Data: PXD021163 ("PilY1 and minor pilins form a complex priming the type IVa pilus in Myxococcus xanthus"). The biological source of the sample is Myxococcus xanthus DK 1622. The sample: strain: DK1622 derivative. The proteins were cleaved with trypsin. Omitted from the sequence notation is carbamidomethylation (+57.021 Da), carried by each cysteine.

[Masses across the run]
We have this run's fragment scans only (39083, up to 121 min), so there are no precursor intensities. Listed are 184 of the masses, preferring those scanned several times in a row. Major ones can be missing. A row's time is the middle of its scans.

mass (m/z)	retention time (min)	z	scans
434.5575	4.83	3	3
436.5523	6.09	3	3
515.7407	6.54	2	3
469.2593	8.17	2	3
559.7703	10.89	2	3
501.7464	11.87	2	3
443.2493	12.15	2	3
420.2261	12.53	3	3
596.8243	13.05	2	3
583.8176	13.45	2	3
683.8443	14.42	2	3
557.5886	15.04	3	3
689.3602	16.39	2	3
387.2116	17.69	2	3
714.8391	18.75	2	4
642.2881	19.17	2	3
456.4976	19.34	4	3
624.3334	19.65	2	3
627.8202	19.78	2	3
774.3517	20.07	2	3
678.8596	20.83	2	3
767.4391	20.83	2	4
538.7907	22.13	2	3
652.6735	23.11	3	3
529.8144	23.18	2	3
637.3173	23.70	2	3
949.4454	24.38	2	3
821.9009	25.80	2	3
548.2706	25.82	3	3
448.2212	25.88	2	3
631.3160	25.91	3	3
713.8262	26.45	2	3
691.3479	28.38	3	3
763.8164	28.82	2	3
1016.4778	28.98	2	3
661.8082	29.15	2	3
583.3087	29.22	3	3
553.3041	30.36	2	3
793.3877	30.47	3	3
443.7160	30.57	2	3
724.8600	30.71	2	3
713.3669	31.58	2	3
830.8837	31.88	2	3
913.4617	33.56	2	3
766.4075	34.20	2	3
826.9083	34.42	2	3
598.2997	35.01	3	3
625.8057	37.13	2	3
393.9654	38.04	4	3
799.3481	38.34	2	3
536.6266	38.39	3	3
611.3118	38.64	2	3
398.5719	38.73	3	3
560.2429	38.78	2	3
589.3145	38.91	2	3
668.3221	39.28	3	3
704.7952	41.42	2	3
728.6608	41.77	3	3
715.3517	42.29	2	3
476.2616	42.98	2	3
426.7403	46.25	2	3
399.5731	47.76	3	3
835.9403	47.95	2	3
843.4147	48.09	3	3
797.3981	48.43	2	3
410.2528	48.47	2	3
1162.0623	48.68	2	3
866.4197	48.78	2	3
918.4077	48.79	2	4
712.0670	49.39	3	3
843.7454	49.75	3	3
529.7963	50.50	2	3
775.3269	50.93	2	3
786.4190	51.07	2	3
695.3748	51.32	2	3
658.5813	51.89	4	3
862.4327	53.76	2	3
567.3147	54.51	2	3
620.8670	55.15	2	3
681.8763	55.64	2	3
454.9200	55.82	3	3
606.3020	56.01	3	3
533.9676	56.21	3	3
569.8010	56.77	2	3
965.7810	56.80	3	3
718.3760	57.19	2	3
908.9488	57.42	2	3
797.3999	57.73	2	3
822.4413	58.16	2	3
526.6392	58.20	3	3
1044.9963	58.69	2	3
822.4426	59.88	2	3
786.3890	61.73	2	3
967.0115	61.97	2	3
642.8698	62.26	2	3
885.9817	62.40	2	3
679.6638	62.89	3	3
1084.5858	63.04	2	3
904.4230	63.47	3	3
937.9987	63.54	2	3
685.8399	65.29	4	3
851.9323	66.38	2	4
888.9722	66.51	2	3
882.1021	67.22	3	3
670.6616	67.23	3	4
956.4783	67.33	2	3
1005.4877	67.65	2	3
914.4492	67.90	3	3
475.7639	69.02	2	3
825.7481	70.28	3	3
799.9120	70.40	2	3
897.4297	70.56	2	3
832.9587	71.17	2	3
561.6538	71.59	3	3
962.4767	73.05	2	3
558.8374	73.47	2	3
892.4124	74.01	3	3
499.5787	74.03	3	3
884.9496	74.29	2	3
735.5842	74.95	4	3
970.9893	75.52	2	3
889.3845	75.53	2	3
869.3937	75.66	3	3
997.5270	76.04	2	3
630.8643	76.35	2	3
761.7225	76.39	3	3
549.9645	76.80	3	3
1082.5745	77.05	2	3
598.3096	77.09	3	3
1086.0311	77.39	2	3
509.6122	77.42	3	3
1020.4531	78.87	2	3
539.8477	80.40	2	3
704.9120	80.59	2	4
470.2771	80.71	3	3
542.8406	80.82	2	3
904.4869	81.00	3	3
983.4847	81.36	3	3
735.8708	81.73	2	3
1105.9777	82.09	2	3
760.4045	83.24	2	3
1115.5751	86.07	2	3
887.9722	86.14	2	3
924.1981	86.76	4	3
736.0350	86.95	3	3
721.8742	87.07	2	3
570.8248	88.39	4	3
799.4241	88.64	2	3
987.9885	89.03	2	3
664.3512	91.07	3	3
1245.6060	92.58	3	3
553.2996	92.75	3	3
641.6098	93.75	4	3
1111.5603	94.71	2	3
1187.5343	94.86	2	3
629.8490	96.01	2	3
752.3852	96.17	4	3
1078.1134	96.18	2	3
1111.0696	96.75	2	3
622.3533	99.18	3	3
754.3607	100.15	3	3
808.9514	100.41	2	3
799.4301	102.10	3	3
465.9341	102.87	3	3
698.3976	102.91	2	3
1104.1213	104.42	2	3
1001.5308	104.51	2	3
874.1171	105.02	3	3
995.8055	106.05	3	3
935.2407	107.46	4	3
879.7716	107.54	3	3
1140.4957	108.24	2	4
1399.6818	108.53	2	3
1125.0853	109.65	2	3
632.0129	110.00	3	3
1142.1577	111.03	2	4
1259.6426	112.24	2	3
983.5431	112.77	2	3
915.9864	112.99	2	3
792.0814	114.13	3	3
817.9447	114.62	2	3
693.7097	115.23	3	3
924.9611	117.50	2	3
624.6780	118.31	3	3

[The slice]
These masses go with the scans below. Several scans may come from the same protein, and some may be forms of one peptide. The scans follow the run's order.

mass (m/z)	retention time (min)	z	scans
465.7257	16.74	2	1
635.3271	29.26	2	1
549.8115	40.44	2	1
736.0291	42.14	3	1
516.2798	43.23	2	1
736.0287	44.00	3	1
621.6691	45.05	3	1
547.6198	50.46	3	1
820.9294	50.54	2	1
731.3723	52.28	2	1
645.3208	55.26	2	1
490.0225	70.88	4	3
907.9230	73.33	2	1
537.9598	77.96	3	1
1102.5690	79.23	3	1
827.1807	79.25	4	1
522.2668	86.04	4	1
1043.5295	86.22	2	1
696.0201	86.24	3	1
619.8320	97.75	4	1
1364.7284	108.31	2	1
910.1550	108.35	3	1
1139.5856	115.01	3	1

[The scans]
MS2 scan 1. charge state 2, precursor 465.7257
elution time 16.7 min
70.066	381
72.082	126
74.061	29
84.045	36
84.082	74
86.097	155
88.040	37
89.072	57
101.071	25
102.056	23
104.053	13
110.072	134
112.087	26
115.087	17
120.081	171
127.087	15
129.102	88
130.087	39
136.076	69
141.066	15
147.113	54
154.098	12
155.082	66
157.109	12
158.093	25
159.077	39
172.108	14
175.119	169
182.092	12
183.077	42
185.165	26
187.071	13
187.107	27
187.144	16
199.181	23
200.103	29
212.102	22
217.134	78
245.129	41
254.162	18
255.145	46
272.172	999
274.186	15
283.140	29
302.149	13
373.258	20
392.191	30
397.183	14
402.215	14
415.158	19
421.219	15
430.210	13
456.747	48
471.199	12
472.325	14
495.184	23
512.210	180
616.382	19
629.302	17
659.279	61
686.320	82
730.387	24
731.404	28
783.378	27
Labelled peaks: y1 (175.119) | y2 (272.172) | y6 (629.302) | y7 (686.320) | y8 (783.378) | y8^2 (392.191) | b2 (245.129) | b3 (302.149) | b5 (430.210) | b7 (659.279) | y1-H2O (157.109) | y1-NH3 (158.093) | y2-H2O (254.162) | y2-NH3 (255.145) | a2 (217.134) | a5 (402.215) | int. PG-CO (127.087) | int. PG (155.082) | int. PGG (212.102) | int. PGGA (283.140) | int. PGGAN (397.183) | int. PGGAND (512.210) | Imm-P (70.066) | Imm-D (88.040) | Imm-R-NH3 (112.087) | Imm-F (120.081)
Proposed peptide: FPGGANDPR - 0.99

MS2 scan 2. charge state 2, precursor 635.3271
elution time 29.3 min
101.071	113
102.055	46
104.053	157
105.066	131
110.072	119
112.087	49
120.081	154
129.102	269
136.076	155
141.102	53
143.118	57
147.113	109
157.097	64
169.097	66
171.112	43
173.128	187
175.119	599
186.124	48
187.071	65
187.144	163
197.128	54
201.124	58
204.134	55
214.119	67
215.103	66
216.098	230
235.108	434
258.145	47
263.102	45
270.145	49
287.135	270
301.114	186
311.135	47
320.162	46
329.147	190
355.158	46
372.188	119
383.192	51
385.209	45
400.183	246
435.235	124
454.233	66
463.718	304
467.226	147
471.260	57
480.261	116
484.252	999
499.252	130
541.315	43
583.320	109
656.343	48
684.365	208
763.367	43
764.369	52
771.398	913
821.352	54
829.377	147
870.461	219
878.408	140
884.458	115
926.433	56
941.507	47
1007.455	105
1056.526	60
Labelled peaks: y1 (175.119) | y4 (484.252) | y5 (583.320) | y6 (684.365) | y7 (771.398) | y8 (870.461) | y9 (941.507) | y9^2 (471.260) | y10 (1056.526) | b3 (214.119) | b4 (329.147) | b5 (400.183) | b6 (499.252) | y4-NH3 (467.226) | b4-H2O (311.135) | a3 (186.124) | a5 (372.188) | int. GV-CO (129.102) | int. AV-CO (143.118) | int. GV (157.097) | int. AV (171.112) | int. TV-CO (173.128) | int. DA (187.071) | int. VP (197.128) | int. TV (201.124) | int. VD (215.103) | int. AVS (258.145) | int. VDAV (385.209) | Imm-R-NH3 (112.087)
Proposed peptide: GGVDAVSTVPPDR - 0.99

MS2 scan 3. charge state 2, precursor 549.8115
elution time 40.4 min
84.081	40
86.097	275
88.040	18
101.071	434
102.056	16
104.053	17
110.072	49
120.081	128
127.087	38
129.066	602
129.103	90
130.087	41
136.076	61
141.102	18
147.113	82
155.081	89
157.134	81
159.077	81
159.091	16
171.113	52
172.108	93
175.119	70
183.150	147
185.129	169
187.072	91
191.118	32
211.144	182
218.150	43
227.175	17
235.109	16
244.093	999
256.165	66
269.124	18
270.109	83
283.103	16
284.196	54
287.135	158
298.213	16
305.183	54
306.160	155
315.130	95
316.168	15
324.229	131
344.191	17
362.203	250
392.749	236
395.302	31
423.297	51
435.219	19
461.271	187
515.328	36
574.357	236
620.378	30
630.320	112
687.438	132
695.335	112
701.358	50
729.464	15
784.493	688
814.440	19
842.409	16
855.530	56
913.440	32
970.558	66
Labelled peaks: y1 (147.113) | y2 (218.150) | y3 (305.183) | y4 (362.203) | y5 (461.271) | y6 (574.357) | y7 (687.438) | y8 (784.493) | y8^2 (392.749) | y9 (855.530) | y10 (970.558) | b2 (129.066) | b3 (244.093) | b4 (315.130) | y1-H2O (129.103) | y1-NH3 (130.087) | y4-H2O (344.191) | a2 (101.071) | a4 (287.135) | int. SA (159.077) | int. PL-CO (183.150) | int. AD (187.072) | int. PL (211.144) | int. LL (227.175) | int. PLL (324.229) | int. PLLV (423.297) | Imm-K-NH3 (84.081) | Imm-L/I (86.097) | Imm-D (88.040)
Proposed peptide: GADAPLLVGSAK - 0.99

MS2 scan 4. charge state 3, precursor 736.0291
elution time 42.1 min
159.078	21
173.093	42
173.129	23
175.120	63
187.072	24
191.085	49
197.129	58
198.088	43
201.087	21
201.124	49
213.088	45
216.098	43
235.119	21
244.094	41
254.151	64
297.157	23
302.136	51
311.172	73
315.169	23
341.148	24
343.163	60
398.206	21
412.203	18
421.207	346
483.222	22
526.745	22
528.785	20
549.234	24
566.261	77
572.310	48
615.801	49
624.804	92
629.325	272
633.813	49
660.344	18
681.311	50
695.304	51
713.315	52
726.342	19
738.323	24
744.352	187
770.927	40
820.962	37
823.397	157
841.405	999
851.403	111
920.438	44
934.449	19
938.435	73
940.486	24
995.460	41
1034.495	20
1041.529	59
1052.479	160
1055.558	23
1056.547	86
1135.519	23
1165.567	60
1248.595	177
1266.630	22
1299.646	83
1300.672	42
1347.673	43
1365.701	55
Labelled peaks: y5 (572.310) | y6 (629.325) | y7 (744.352) | y8 (841.405) | y8^2 (421.207) | y9 (940.486) | y10 (1041.529) | b3 (216.098) | b4 (315.169) | b6 (566.261) | b7 (681.311) | b7^2 (341.148) | b8 (738.323) | b9 (851.403) | b10 (938.435) | b11 (995.460) | b12 (1052.479) | b12^2 (526.745) | b13 (1165.567) | b14 (1266.630) | b14^2 (633.813) | b15 (1365.701) | y7-H2O (726.342) | y8-H2O (823.397) | y8-H2O^2 (412.203) | b3-H2O (198.088) | b4-H2O (297.157) | b6-NH3 (549.234) | b10-H2O (920.438) | b14-H2O (1248.595) | b14-H2O^2 (624.804) | b15-H2O (1347.673) | int. SA (159.078) | int. LS-CO (173.129) | int. VP (197.129) | int. LS (201.124) | int. PN(deam) (213.088)
Proposed peptide: GSAVNHDGLSGGLTVPN(deam)GPAQEK - 0.99

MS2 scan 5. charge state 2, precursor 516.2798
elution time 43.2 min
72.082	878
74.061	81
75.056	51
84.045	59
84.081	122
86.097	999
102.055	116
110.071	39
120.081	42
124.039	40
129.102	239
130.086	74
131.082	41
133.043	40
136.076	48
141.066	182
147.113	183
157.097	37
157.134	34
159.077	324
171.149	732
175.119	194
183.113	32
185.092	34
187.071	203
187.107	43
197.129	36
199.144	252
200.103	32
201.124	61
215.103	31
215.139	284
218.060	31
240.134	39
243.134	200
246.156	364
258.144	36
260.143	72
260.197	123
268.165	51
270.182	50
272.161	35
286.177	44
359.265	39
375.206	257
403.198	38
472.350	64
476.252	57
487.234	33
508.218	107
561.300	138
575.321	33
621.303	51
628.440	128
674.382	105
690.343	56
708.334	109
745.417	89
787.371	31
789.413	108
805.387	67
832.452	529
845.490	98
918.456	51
Labelled peaks: y1 (147.113) | y2 (260.197) | y3 (359.265) | y4 (472.350) | y6 (628.440) | y8 (845.490) | b2 (187.071) | y1-H2O (129.102) | y1-NH3 (130.086) | a2 (159.077) | int. GVL (270.182) | Imm-V (72.082) | Imm-E-H2O (84.045) | Imm-K-NH3 (84.081) | Imm-L/I (86.097) | Imm-E (102.055) | Imm-C(cam) (133.043)
Proposed peptide: GEGCGVLVLK - 0.80

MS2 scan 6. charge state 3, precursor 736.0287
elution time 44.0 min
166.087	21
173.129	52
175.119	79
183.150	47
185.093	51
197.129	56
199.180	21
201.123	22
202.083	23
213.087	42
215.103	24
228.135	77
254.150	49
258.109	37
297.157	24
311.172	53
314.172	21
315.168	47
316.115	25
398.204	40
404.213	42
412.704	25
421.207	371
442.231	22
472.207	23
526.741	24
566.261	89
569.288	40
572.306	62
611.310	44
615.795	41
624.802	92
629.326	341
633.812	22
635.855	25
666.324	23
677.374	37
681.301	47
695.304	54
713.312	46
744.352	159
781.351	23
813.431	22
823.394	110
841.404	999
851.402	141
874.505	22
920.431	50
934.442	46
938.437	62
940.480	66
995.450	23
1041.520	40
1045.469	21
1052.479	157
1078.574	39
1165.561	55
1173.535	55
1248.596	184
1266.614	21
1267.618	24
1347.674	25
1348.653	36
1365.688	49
The same precursor as scan 4, but 2 min later. Shared peaks include scan 4's b15, y5, y6, y7, y8, y8^2, y9 and y10.
Labelled peaks: y3 (404.213) | y5 (572.306) | y6 (629.326) | y7 (744.352) | y8 (841.404) | y8^2 (421.207) | y9 (940.480) | y10 (1041.520) | b4 (315.168) | b6 (566.261) | b7 (681.301) | b9 (851.402) | b10 (938.437) | b11 (995.450) | b12 (1052.479) | b12^2 (526.741) | b13 (1165.561) | b14 (1266.614) | b14^2 (633.812) | b15 (1365.688) | y6-H2O (611.310) | y8-H2O (823.394) | y11-NH3^2 (569.288) | b4-H2O (297.157) | b10-H2O (920.431) | b14-H2O (1248.596) | b14-H2O^2 (624.802) | b15-H2O (1347.674) | b15-NH3 (1348.653) | int. LS-CO (173.129) | int. PN(deam)-CO (185.093) | int. VP (197.129) | int. LS (201.123) | int. SGG (202.083) | int. PN(deam) (213.087) | int. GGL (228.135) | int. QE (258.109) | b14+i (1267.618)
Proposed peptide: GSAVNHDGLSGGLTVPN(deam)GPAQEK - 0.99

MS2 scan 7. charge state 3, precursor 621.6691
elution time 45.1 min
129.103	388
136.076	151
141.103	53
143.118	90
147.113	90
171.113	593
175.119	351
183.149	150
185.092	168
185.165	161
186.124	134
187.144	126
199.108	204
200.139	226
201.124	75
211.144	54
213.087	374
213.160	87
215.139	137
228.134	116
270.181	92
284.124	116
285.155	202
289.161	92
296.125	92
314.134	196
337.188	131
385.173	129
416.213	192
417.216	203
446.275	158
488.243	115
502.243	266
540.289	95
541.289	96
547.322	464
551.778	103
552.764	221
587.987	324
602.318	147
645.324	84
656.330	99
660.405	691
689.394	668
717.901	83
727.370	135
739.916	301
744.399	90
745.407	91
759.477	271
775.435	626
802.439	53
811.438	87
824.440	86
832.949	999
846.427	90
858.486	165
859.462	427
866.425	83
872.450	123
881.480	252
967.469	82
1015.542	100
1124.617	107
Labelled peaks: y1 (175.119) | y4 (446.275) | y5 (547.322) | y6 (660.405) | y7 (759.477) | y10 (1124.617) | y12^2 (689.394) | y13^2 (739.916) | y14^2 (775.435) | y15^2 (832.949) | y16^2 (881.480) | y16^3 (587.987) | b2 (199.108) | b3 (314.134) | b4 (385.173) | b9 (967.469) | b10^2 (552.764) | y15-NH3^2 (824.440) | b3-H2O (296.125) | a2 (171.113) | int. PD-CO (185.092) | int. VL-CO (185.165) | int. LT-CO (187.144) | int. LS (201.124) | int. PD (213.087) | int. VL (213.160) | int. LT (215.139) | int. PDA (284.124)
Proposed peptide: TPDATPRPMHVLTLSAR - 0.99

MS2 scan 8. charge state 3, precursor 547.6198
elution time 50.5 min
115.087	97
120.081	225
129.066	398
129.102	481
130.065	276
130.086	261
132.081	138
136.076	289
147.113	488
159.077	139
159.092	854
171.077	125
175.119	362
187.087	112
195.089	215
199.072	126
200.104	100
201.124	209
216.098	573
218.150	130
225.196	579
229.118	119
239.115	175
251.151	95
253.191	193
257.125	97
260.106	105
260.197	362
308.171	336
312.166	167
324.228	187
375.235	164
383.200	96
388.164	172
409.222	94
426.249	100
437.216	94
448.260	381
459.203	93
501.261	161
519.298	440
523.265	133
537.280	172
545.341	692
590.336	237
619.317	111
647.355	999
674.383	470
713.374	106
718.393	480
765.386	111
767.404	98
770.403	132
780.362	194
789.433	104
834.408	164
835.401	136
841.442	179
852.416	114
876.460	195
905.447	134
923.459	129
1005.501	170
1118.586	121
Labelled peaks: y1 (147.113) | y2 (260.197) | y4 (448.260) | y5 (519.298) | y6 (590.336) | y7 (647.355) | y8 (718.393) | y9 (789.433) | y10 (876.460) | y11 (1005.501) | y12 (1118.586) | y15^2 (713.374) | y16^2 (770.403) | b2 (216.098) | b5 (523.265) | b7 (765.386) | b7^2 (383.200) | b8 (852.416) | b9 (923.459) | y1-H2O (129.102) | y1-NH3 (130.086) | b2-NH3 (199.072) | b6-NH3 (619.317) | b8-H2O (834.408) | b8-NH3 (835.401) | b9-H2O (905.447) | int. AG (129.066) | int. SA (159.077) | int. GH (195.089) | int. AAG (200.104) | int. HL (251.151) | int. GAAG (257.125) | int. AGM (260.106) | int. LGH (308.171) | int. GHLE (437.216)
Proposed peptide: TNLGHLESAAGAAGMIK - 0.99

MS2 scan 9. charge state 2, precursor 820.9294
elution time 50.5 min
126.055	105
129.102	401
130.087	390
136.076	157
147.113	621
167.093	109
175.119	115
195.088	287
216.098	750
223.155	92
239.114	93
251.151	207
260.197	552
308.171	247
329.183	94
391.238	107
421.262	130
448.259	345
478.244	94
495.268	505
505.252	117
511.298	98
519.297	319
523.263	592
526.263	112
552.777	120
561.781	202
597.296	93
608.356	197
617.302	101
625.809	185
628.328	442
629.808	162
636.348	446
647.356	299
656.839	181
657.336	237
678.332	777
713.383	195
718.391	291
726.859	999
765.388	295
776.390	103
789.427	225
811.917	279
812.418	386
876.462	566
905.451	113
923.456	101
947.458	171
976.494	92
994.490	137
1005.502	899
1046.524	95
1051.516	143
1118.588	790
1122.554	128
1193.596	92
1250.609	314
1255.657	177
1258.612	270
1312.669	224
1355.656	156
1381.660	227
The same neutral mass as scan 8, at another charge and at about the same time. The peaks in common include scan 8's y5, y7, y8, y9, y10, y11, y12 and y15^2.
Labelled peaks: y1 (147.113) | y2 (260.197) | y3 (391.238) | y4 (448.259) | y5 (519.297) | y7 (647.356) | y8 (718.391) | y9 (789.427) | y10 (876.462) | y11 (1005.502) | y12 (1118.588) | y13 (1255.657) | y13^2 (628.328) | y14 (1312.669) | y14^2 (656.839) | y15^2 (713.383) | b2 (216.098) | b3 (329.183) | b5 (523.263) | b6 (636.348) | b7 (765.388) | b9 (923.456) | b10 (994.490) | b11 (1051.516) | b11^2 (526.263) | b12 (1122.554) | b12^2 (561.781) | b13 (1193.596) | b13^2 (597.296) | b14 (1250.609) | b14^2 (625.809) | b15 (1381.660) | y1-H2O (129.102) | y1-NH3 (130.087) | b5-H2O (505.252) | b9-H2O (905.451) | b10-H2O (976.494) | b12-H2O^2 (552.777) | b14-NH3^2 (617.302) | a5 (495.268) | a6 (608.356) | parent-H2O^2 (811.917) | parent-NH3^2 (812.418) | int. GH-CO (167.093) | int. GH (195.088) | int. HL-CO (223.155) | int. HL (251.151) | int. LGH (308.171) | y14^2+i (657.336)
Proposed peptide: TNLGHLESAAGAAGMIK - 0.99

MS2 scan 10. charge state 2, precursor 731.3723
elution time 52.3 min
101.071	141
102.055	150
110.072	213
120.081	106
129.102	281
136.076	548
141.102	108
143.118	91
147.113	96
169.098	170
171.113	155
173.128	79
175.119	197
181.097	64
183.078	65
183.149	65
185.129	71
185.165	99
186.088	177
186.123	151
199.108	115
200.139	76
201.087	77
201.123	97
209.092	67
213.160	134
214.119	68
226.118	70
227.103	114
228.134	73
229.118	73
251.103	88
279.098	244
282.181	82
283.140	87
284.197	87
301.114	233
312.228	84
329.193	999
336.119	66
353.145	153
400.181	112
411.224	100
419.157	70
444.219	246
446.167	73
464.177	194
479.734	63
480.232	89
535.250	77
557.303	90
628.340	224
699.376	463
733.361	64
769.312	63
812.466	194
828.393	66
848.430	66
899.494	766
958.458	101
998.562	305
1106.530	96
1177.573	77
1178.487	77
Labelled peaks: y1 (175.119) | y3 (329.193) | y4 (444.219) | y5 (557.303) | y6 (628.340) | y7 (699.376) | y8 (812.466) | y9 (899.494) | y10 (998.562) | b2 (279.098) | b3 (336.119) | b4 (464.177) | b4-H2O (446.167) | a2 (251.103) | int. SI-CO (173.128) | int. IA (185.129) | int. GQ (186.088) | int. QV-CO (200.139) | int. SI (201.123) | int. QV (228.134) | int. LN(deam) (229.118) | int. DGQ (301.114) | int. DGQV (400.181) | Imm-Q (101.071) | Imm-Y (136.076)
Proposed peptide: YDGQVSIAALN(deam)GPR - 0.99

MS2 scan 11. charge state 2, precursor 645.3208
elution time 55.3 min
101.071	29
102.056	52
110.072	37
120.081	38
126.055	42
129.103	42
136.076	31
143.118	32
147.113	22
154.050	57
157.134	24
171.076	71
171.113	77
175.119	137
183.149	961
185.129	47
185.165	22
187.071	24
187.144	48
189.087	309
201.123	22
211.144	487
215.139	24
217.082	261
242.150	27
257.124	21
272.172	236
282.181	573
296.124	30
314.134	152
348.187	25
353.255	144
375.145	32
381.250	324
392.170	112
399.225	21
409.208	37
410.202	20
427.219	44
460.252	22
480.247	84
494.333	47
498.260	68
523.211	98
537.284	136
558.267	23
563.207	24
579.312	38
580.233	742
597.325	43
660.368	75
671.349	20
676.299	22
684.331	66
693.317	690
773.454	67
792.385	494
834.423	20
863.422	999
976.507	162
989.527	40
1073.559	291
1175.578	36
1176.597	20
Labelled peaks: y1 (175.119) | y3 (392.170) | y4 (523.211) | y5 (580.233) | y6 (693.317) | y7 (792.385) | y8 (863.422) | y9 (976.507) | y10 (1073.559) | y10^2 (537.284) | b2 (217.082) | b3 (314.134) | b4 (427.219) | b5 (498.260) | b6 (597.325) | y3-NH3 (375.145) | y5-NH3 (563.207) | b3-H2O (296.124) | b4-H2O (409.208) | b5-H2O (480.247) | b6-H2O (579.312) | a2 (189.087) | a4 (399.225) | int. AV-CO (143.118) | int. IA-CO (157.134) | int. AV (171.113) | int. PI-CO (183.149) | int. IA (185.129) | int. PI (211.144) | int. PIA (282.181) | int. PIAV (381.250) | int. PIAVI (494.333) | Imm-E (102.056)
Proposed peptide: SEPIAVIGMGCR - 0.99

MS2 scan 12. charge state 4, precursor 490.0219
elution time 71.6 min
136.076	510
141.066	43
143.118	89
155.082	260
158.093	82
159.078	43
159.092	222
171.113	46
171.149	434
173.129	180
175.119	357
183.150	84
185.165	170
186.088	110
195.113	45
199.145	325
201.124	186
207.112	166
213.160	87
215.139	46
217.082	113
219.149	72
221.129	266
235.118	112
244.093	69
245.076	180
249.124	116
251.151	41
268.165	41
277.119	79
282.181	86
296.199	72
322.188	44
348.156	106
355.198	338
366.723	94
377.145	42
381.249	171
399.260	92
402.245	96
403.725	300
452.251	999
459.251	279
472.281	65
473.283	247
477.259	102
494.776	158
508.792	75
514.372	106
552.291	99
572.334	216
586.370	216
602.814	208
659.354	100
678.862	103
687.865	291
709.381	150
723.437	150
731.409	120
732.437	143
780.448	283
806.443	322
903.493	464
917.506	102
Labelled peaks: y1 (175.119) | y2 (322.188) | y3 (459.251) | y4 (572.334) | y5^2 (355.198) | y6 (806.443) | y6^2 (403.725) | y7 (903.493) | y7^2 (452.251) | y8^2 (508.792) | b2 (199.145) | b4 (399.260) | y1-NH3 (158.093) | b4-H2O (381.249) | a2 (171.149) | int. LG-CO (143.118) | int. LG (171.113) | int. LS-CO (173.129) | int. VL-CO (185.165) | int. GQ (186.088) | int. PP (195.113) | int. LS (201.124) | int. VL (213.160) | int. DE-CO (217.082) | int. PH (235.118) | int. QD (244.093) | int. DE (245.076) | int. HL (251.151)
Proposed peptide: VVLSLGQDEIPPHLHFR - 0.99

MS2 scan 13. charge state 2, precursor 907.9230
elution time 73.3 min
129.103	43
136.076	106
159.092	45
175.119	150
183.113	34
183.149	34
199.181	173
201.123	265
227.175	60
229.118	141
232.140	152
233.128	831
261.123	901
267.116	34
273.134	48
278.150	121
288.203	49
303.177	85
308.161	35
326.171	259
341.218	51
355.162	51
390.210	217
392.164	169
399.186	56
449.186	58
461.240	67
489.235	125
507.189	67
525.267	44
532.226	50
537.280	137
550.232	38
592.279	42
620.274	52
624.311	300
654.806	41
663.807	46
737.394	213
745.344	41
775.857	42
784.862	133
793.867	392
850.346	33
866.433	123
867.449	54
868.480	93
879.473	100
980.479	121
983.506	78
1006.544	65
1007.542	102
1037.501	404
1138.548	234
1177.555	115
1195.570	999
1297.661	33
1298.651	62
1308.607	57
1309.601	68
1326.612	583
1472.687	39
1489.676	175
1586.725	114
Labelled peaks: y1 (175.119) | y2 (232.140) | y3 (303.177) | y4 (390.210) | y5 (537.280) | y6 (624.311) | y7 (737.394) | y8 (866.433) | y9 (980.479) | y10 (1037.501) | y11 (1138.548) | y12 (1195.570) | y13 (1326.612) | y13^2 (663.807) | y14 (1489.676) | y14^2 (745.344) | y15 (1586.725) | y15^2 (793.867) | b2 (229.118) | b3 (326.171) | b4 (489.235) | b5 (620.274) | y12-H2O (1177.555) | y13-H2O (1308.607) | y13-H2O^2 (654.806) | y15-H2O^2 (784.862) | b3-H2O (308.161) | a2 (201.123) | a4 (461.240) | a5 (592.279) | int. PY-CO (233.128) | int. PY (261.123) | int. PYM (392.164) | int. PYMG (449.186) | int. PYMGT (550.232) | Imm-Y (136.076) | y13-H2O+i (1309.601)
Proposed peptide: DLPYMGTGNELSFSAGR - 0.99

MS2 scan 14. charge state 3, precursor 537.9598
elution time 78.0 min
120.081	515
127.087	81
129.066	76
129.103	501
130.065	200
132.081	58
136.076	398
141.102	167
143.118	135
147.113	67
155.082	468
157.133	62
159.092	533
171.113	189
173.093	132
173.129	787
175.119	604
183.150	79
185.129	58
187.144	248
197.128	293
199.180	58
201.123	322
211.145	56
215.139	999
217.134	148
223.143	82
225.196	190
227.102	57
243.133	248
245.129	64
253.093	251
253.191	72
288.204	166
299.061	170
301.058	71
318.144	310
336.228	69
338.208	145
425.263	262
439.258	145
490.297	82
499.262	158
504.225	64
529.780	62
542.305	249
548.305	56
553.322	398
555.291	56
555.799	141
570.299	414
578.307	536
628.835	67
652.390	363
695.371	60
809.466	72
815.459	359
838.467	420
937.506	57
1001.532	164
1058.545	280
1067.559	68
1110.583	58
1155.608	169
Labelled peaks: y1 (175.119) | y2 (288.204) | y3 (425.263) | y4 (553.322) | y5 (652.390) | y6 (838.467) | y7 (1001.532) | y8 (1058.545) | y8^2 (529.780) | y9 (1155.608) | y9^2 (578.307) | y10^2 (628.835) | b2 (243.133) | b3-H2O (338.208) | b4-H2O (439.258) | a2 (215.139) | int. PG-CO (127.087) | int. PG (155.082) | int. PGY (318.144) | int. PGYW (504.225) | Imm-Y (136.076) | Imm-W (159.092)
Proposed peptide: EILTPGYWVQHLR - 0.99
Likely co-fragmented peptide: DRLNAVDALLHDPEVTTLR, charge 4, m/z 537.79; its peaks: y4 (490.297) | b4 (499.262) | b5 (570.299) | y7 (815.459)

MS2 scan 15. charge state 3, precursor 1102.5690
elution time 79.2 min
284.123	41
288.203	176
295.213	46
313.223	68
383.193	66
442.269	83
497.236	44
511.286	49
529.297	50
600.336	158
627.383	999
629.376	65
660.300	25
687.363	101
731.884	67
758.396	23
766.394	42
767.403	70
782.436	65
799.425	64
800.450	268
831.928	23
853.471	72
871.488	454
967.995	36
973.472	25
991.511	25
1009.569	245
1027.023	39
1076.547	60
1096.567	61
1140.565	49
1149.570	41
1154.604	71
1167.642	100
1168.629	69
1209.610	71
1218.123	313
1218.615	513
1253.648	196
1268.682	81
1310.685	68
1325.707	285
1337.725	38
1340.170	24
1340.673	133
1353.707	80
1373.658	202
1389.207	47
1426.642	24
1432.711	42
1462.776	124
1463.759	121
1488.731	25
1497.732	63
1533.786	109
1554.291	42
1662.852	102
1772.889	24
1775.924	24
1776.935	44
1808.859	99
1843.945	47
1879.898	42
Labelled peaks: y2 (288.203) | y5 (627.383) | y7 (799.425) | y9 (1009.569) | y11 (1167.642) | y12 (1268.682) | y13 (1325.707) | y14 (1462.776) | y14^2 (731.884) | y15 (1533.786) | y15^2 (767.403) | y16 (1662.852) | y16^2 (831.928) | y17 (1775.924) | y19^2 (1027.023) | y20^2 (1076.547) | y23^2 (1218.123) | y24^2 (1253.648) | y26^2 (1353.707) | y27^2 (1389.207) | y28^2 (1432.711) | b3 (313.223) | b4 (442.269) | b5 (529.297) | b6 (600.336) | b7 (687.363) | b8 (800.450) | b9 (871.488) | b12 (1154.604) | b17 (1772.889) | b18 (1843.945) | b27^2 (1340.170) | y15-H2O^2 (758.396) | y23-NH3^2 (1209.610) | y29-NH3^2 (1488.731) | b3-H2O (295.213) | b5-H2O (511.286) | b8-H2O (782.436) | b9-H2O (853.471) | b23-NH3^2 (1140.565) | parent-H2O^3 (1096.567) | int. PAD (284.123) | int. PADV (383.193) | int. PADVN (497.236) | int. PADVNY (660.300) | y23^2+i (1218.615) | y17+i (1776.935)
Proposed peptide: KALESASLAPADVNYIEAHGTGTPLGDPIELR - 0.99

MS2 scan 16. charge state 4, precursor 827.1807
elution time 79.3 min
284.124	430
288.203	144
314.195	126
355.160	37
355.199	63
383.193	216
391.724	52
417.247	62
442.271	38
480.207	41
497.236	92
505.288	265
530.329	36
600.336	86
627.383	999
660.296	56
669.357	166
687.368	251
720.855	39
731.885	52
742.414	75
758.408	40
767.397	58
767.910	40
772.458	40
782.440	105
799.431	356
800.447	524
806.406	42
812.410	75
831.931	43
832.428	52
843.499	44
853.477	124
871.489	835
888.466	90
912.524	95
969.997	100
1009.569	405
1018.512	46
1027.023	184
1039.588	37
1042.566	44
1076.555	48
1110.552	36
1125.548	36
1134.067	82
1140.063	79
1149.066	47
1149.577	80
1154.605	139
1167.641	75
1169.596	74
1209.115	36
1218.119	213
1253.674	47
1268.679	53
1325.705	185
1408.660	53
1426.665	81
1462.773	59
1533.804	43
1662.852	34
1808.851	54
The same neutral mass as scan 15, in a different charge state and at about the same time. The peaks in common include scan 15's y14^2, y15, y15^2, y16, y16^2, y19^2, y20^2 and y23^2.
Labelled peaks: y2 (288.203) | y3 (417.247) | y4 (530.329) | y5 (627.383) | y5^2 (314.195) | y6 (742.414) | y7 (799.431) | y8 (912.524) | y9 (1009.569) | y9^2 (505.288) | y11 (1167.641) | y12 (1268.679) | y13 (1325.705) | y14 (1462.773) | y14^2 (731.885) | y15 (1533.804) | y15^2 (767.397) | y16 (1662.852) | y16^2 (831.931) | y17^2 (888.466) | y18^2 (969.997) | y19^2 (1027.023) | y20^2 (1076.555) | y21^2 (1134.067) | y22^2 (1169.596) | y23^2 (1218.119) | y23^3 (812.410) | b4 (442.271) | b6 (600.336) | b7 (687.368) | b8 (800.447) | b9 (871.489) | b11 (1039.588) | b12 (1154.605) | b13 (1253.674) | b23^2 (1149.066) | y15-H2O^2 (758.408) | y19-NH3^2 (1018.512) | y21-NH3^2 (1125.548) | y23-H2O^2 (1209.115) | b7-H2O (669.357) | b8-H2O (782.440) | b8-H2O^2 (391.724) | b9-H2O (853.477) | b23-H2O^2 (1140.063) | a8 (772.458) | a9 (843.499) | int. PAD (284.124) | int. APAD (355.160) | int. PADV (383.193) | int. PADVN (497.236) | int. PADVNY (660.296) | y16^2+i (832.428) | b23^2+i (1149.577)
Proposed peptide: KALESASLAPADVNYIEAHGTGTPLGDPIELR - 0.99

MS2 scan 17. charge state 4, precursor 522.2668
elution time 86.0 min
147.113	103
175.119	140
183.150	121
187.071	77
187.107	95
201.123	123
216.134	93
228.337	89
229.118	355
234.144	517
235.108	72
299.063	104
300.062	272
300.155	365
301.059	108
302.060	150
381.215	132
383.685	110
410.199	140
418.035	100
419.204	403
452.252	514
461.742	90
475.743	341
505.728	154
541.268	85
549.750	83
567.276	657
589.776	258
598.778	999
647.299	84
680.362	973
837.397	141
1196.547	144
Labelled peaks: y1 (147.113) | y2 (234.144) | y3 (381.215) | y4 (452.252) | y5 (567.276) | y6 (680.362) | b2 (187.107) | b7^2 (383.685) | b8 (837.397) | b8^2 (419.204) | b9^2 (475.743) | b10^2 (541.268) | b11 (1196.547) | b11^2 (598.778) | b12^2 (647.299) | y2-H2O (216.134) | b8-H2O^2 (410.199) | b11-H2O^2 (589.776) | int. DA (187.071) | int. LD-CO (201.123) | int. LD (229.118) | int. FS (235.108) | int. LDA (300.155)
Proposed peptide: VSHAFHSALMDPILDAFSK - 0.99

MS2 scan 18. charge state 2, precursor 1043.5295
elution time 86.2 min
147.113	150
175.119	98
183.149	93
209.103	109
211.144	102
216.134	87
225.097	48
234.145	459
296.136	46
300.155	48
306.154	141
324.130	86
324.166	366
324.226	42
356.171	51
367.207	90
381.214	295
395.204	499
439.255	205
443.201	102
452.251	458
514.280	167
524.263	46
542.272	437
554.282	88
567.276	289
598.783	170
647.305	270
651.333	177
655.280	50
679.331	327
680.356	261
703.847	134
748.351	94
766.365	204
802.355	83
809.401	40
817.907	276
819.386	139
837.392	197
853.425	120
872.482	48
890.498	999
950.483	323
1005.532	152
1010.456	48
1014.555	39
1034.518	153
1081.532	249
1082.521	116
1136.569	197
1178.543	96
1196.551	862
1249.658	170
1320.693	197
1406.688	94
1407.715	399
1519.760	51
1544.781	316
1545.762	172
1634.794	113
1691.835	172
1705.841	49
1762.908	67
The same neutral mass as scan 17, in a different charge state and at about the same time. Shared peaks include scan 17's b11^2, b12^2, y1, y2, y3, y4, y5 and y6.
Labelled peaks: y1 (147.113) | y2 (234.145) | y3 (381.214) | y4 (452.251) | y5 (567.276) | y6 (680.356) | y8 (890.498) | y9 (1005.532) | y10 (1136.569) | y11 (1249.658) | y12 (1320.693) | y13 (1407.715) | y14 (1544.781) | y15 (1691.835) | y16 (1762.908) | b3 (324.166) | b4 (395.204) | b5 (542.272) | b6 (679.331) | b7 (766.365) | b8 (837.392) | b9 (950.483) | b10 (1081.532) | b11 (1196.551) | b11^2 (598.783) | b12^2 (647.305) | b13 (1406.688) | b13^2 (703.847) | b14 (1519.760) | b15 (1634.794) | b15^2 (817.907) | b16 (1705.841) | b16^2 (853.425) | y2-H2O (216.134) | y8-H2O (872.482) | b3-H2O (306.154) | b5-H2O (524.263) | b7-H2O (748.351) | b8-H2O (819.386) | b11-H2O (1178.543) | a4 (367.207) | a5 (514.280) | a6 (651.333) | a8 (809.401) | parent-H2O^2 (1034.518) | int. PI-CO (183.149) | int. HA (209.103) | int. PI (211.144) | int. SH (225.097) | int. SHA (296.136) | int. LDA (300.155) | int. PIL (324.226) | int. HAF (356.171) | int. DPIL (439.255) | int. SHAF (443.201)
Proposed peptide: VSHAFHSALMDPILDAFSK - 0.99

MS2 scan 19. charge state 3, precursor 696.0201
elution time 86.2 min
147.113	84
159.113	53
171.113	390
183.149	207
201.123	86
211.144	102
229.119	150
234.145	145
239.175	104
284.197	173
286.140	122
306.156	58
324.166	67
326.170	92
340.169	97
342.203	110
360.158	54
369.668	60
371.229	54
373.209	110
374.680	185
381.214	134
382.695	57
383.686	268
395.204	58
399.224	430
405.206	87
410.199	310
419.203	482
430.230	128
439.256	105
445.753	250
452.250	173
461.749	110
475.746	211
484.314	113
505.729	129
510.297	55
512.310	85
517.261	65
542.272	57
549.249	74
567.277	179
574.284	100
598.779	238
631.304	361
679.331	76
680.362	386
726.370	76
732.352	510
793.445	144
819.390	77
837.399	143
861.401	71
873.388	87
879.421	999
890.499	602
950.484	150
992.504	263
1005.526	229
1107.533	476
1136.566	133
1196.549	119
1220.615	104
Same neutral mass as scan 17, at another charge and at about the same time. Shared peaks include scan 17's b11, b11^2, y1, y2, y3, y4, y5 and y6.
Labelled peaks: y1 (147.113) | y2 (234.145) | y3 (381.214) | y4 (452.250) | y5 (567.277) | y6 (680.362) | y7 (793.445) | y8 (890.499) | y8^2 (445.753) | y9 (1005.526) | y10 (1136.566) | b3 (324.166) | b4 (395.204) | b5 (542.272) | b6 (679.331) | b6^2 (340.169) | b7^2 (383.686) | b8 (837.399) | b8^2 (419.203) | b9 (950.484) | b9^2 (475.746) | b11 (1196.549) | b11^2 (598.779) | b3-H2O (306.156) | b7-H2O^2 (374.680) | b8-H2O (819.390) | b8-H2O^2 (410.199) | a2 (159.113) | int. PI-CO (183.149) | int. LD-CO (201.123) | int. PI (211.144) | int. LD (229.119) | int. DPI (326.170) | int. ILD (342.203) | int. LMD (360.158) | int. DPIL (439.256)
Proposed peptide: VSHAFHSALMDPILDAFSK - 0.99

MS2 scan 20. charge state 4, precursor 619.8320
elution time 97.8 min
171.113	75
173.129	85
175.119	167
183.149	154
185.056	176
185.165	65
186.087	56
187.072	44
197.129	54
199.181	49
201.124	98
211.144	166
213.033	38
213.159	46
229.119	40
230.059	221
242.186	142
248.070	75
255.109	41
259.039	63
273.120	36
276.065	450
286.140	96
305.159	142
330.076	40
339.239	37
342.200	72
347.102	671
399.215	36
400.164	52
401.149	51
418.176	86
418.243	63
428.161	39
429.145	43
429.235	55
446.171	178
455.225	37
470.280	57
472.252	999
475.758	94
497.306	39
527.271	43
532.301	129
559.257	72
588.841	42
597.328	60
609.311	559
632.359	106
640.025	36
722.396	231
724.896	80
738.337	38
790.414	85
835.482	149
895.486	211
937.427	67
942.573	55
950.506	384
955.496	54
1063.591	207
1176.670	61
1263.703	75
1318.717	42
Labelled peaks: y1 (175.119) | y4 (472.252) | y5 (609.311) | y5^2 (305.159) | y6 (722.396) | y7 (835.482) | y7^2 (418.243) | y8 (950.506) | y8^2 (475.758) | y9 (1063.591) | y9^2 (532.301) | y10 (1176.670) | y10^2 (588.841) | y11 (1263.703) | y11^2 (632.359) | y13^2 (724.896) | y14^2 (790.414) | y16^2 (895.486) | y16^3 (597.328) | y17^3 (640.025) | b2 (276.065) | b3 (347.102) | b4 (446.171) | b5 (559.257) | y4-NH3 (455.225) | b4-H2O (428.161) | a2 (248.070) | a4 (418.176) | int. AV (171.113) | int. SL-CO (173.129) | int. PL-CO (183.149) | int. VL-CO (185.165) | int. GQ (186.087) | int. DA (187.072) | int. SL (201.124) | int. PL (211.144) | int. VL (213.159) | int. ID (229.119) | int. LK (242.186) | int. GQS-H2O (255.109) | int. GQS (273.120) | int. DAV (286.140) | int. LKP (339.239) | int. LID (342.200) | int. SLID (429.235) | int. KPLM (470.280)
Proposed peptide: CDAVLKPLMGQSLIDLLHPAER - 0.99

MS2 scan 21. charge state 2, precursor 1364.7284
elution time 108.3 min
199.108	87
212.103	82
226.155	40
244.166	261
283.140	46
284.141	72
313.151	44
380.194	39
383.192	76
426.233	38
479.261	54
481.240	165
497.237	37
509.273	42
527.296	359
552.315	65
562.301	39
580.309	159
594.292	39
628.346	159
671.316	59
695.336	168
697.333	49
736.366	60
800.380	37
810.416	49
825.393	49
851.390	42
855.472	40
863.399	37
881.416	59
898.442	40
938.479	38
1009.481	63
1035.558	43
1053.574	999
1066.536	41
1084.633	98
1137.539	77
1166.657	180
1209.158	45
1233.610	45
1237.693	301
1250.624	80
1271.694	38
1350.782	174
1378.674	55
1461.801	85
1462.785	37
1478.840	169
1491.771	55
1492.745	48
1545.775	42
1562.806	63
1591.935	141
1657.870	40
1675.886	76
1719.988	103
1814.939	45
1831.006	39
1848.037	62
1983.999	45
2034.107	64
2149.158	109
Labelled peaks: y2 (244.166) | y4 (527.296) | y5 (628.346) | y7 (855.472) | y9 (1053.574) | y10 (1166.657) | y11 (1237.693) | y12 (1350.782) | y13 (1478.840) | y14 (1591.935) | y15 (1719.988) | y16 (1848.037) | y17 (2034.107) | y18 (2149.158) | b2 (199.108) | b3 (313.151) | b5 (481.240) | b6 (580.309) | b7 (695.336) | b8 (881.416) | b9 (1009.481) | b10 (1137.539) | b11 (1250.624) | b12 (1378.674) | b13 (1491.771) | b14 (1562.806) | b15 (1675.886) | y2-H2O (226.155) | y9-H2O (1035.558) | y13-NH3 (1461.801) | y16-NH3 (1831.006) | b6-H2O (562.301) | b8-H2O (863.399) | b14-NH3 (1545.775) | b15-H2O (1657.870) | a6 (552.315) | int. PN (212.103) | int. NPA (283.140) | int. PW (284.141) | int. PNPA (380.194) | int. PAVD (383.192) | int. PTQV (426.233) | int. PNPAV (479.261) | int. PNPAVD (594.292) | int. PAVDWQ (697.333)
Proposed peptide: TPNPAVDWQQLQIAIPTQVTPWPK - 0.99

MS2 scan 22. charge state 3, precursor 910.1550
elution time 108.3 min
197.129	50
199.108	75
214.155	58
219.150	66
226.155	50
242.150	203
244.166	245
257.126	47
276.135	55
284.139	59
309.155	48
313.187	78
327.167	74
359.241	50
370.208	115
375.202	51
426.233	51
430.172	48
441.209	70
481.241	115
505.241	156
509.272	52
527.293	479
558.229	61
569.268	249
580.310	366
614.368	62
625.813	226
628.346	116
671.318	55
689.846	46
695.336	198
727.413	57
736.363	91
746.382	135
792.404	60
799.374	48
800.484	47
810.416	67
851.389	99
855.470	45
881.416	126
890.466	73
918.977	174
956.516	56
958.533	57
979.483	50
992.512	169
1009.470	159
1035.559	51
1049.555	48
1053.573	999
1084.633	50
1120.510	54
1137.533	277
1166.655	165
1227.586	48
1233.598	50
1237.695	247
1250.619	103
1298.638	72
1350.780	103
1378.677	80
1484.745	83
Same neutral mass as scan 21, in a different charge state and at about the same time. Recurring here: scan 21's y2, y4, y5, y7, y9, y10, y11 and y12.
Labelled peaks: y2 (244.166) | y4 (527.293) | y5 (628.346) | y6 (727.413) | y7 (855.470) | y8 (956.516) | y9 (1053.573) | y10 (1166.655) | y11 (1237.695) | y12 (1350.780) | b2 (199.108) | b5 (481.241) | b6 (580.310) | b7 (695.336) | b8 (881.416) | b9 (1009.470) | b10 (1137.533) | b11 (1250.619) | b12 (1378.677) | y2-H2O (226.155) | y9-H2O (1035.559) | b10-NH3 (1120.510) | b11-NH3 (1233.598) | int. QL-CO (214.155) | int. QL (242.150) | int. QQ (257.126) | int. PW (284.139) | int. PNP (309.155) | int. QIA (313.187) | int. PTQ (327.167) | int. QQL (370.208) | int. PTQV (426.233) | int. DWQ (430.172) | int. DWQQ (558.229) | int. PAVDW (569.268)
Proposed peptide: TPNPAVDWQQLQIAIPTQVTPWPK - 0.85 or PTNPAVDWQQLQIAIPTQVTPWPK - 0.15
Likely co-fragmented peptide: VFQEEIFGPVVSVATFKDFDDAIR, charge 3, m/z 910.47; its peaks: y3 (359.241) | b3 (375.202) | y6 (736.363) | y7 (851.389) | y8 (979.483) | y11 (1298.638) | y13 (1484.745)

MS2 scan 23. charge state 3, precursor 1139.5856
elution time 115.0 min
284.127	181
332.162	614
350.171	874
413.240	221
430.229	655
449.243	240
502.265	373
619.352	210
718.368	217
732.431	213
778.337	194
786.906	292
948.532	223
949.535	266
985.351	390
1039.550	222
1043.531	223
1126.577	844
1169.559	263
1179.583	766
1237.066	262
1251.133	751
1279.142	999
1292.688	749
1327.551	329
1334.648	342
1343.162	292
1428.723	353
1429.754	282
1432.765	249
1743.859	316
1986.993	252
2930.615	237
Labelled peaks: y6 (718.368) | y9 (1039.550) | y10 (1126.577) | y16 (1743.859) | y19 (1986.993) | y20^2 (1043.531) | y25^2 (1279.142) | y26^2 (1343.162) | b3 (350.171) | b4 (449.243) | b6 (619.352) | b7 (732.431) | y26-NH3^2 (1334.648) | b3-H2O (332.162)
Proposed peptide: VSYVLGLQGPSMVVATACSSALVSAHLACQALR - 0.90

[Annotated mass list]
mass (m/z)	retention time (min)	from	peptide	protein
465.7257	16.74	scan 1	FPGGANDPR	Polyketide synthase (Q1D4F6)
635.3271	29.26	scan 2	GGVDAVSTVPPDR	Polyketide synthase (Q1D4F6)
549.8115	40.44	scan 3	GADAPLLVGSAK	Polyketide synthase (Q1D4F6)
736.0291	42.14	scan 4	GSAVNHDGLSGGLTVPN(deam)GPAQEK	Polyketide synthase (Q1D4F6)
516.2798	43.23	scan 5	GEGCGVLVLK (uncertain)	Polyketide synthase (Q1D4F6), if the peptide is right
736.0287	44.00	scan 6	GSAVNHDGLSGGLTVPN(deam)GPAQEK	Polyketide synthase (Q1D4F6)
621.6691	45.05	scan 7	TPDATPRPMHVLTLSAR	Polyketide synthase (Q1D4F6)
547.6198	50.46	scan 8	TNLGHLESAAGAAGMIK	Polyketide synthase (Q1D4F6)
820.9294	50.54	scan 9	TNLGHLESAAGAAGMIK	Polyketide synthase (Q1D4F6)
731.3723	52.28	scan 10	YDGQVSIAALN(deam)GPR	Polyketide synthase (Q1D4F6)
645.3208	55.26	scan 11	SEPIAVIGMGCR	Polyketide synthase (Q1D4F6)
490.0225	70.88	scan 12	VVLSLGQDEIPPHLHFR	Polyketide synthase (Q1D4F6)
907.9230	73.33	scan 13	DLPYMGTGNELSFSAGR	Polyketide synthase (Q1D4F6)
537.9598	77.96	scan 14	EILTPGYWVQHLR	Polyketide synthase (Q1D4F6)
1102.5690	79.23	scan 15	KALESASLAPADVNYIEAHGTGTPLGDPIELR	Polyketide synthase (Q1D4F6)
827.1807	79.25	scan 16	KALESASLAPADVNYIEAHGTGTPLGDPIELR	Polyketide synthase (Q1D4F6)
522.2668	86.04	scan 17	VSHAFHSALMDPILDAFSK	Polyketide synthase (Q1D4F6)
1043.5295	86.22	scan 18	VSHAFHSALMDPILDAFSK	Polyketide synthase (Q1D4F6)
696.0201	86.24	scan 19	VSHAFHSALMDPILDAFSK	Polyketide synthase (Q1D4F6)
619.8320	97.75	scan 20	CDAVLKPLMGQSLIDLLHPAER	Polyketide synthase (Q1D4F6)
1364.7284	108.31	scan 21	TPNPAVDWQQLQIAIPTQVTPWPK	Polyketide synthase (Q1D4F6)
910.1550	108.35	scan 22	TPNPAVDWQQLQIAIPTQVTPWPK	Polyketide synthase (Q1D4F6)
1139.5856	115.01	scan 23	VSYVLGLQGPSMVVATACSSALVSAHLACQALR	Polyketide synthase (Q1D4F6)

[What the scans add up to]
- Scans 1, 2, 3, 4, 6, 7, 8, 9, 10, 11, 12, 13, 14, 15, 16, 17, 18, 19, 20, 21, 22 and 23: 16 peptides of Polyketide synthase (MXAN_4292, Q1D4F6). These scans cover residues 29-49, 57-69, 169-218, 294-316, 320-351, 362-431, 464-480, 593-614, 712-725, 755-773 and 799-811 of its 1843 residues. Scan 5 may belong here too.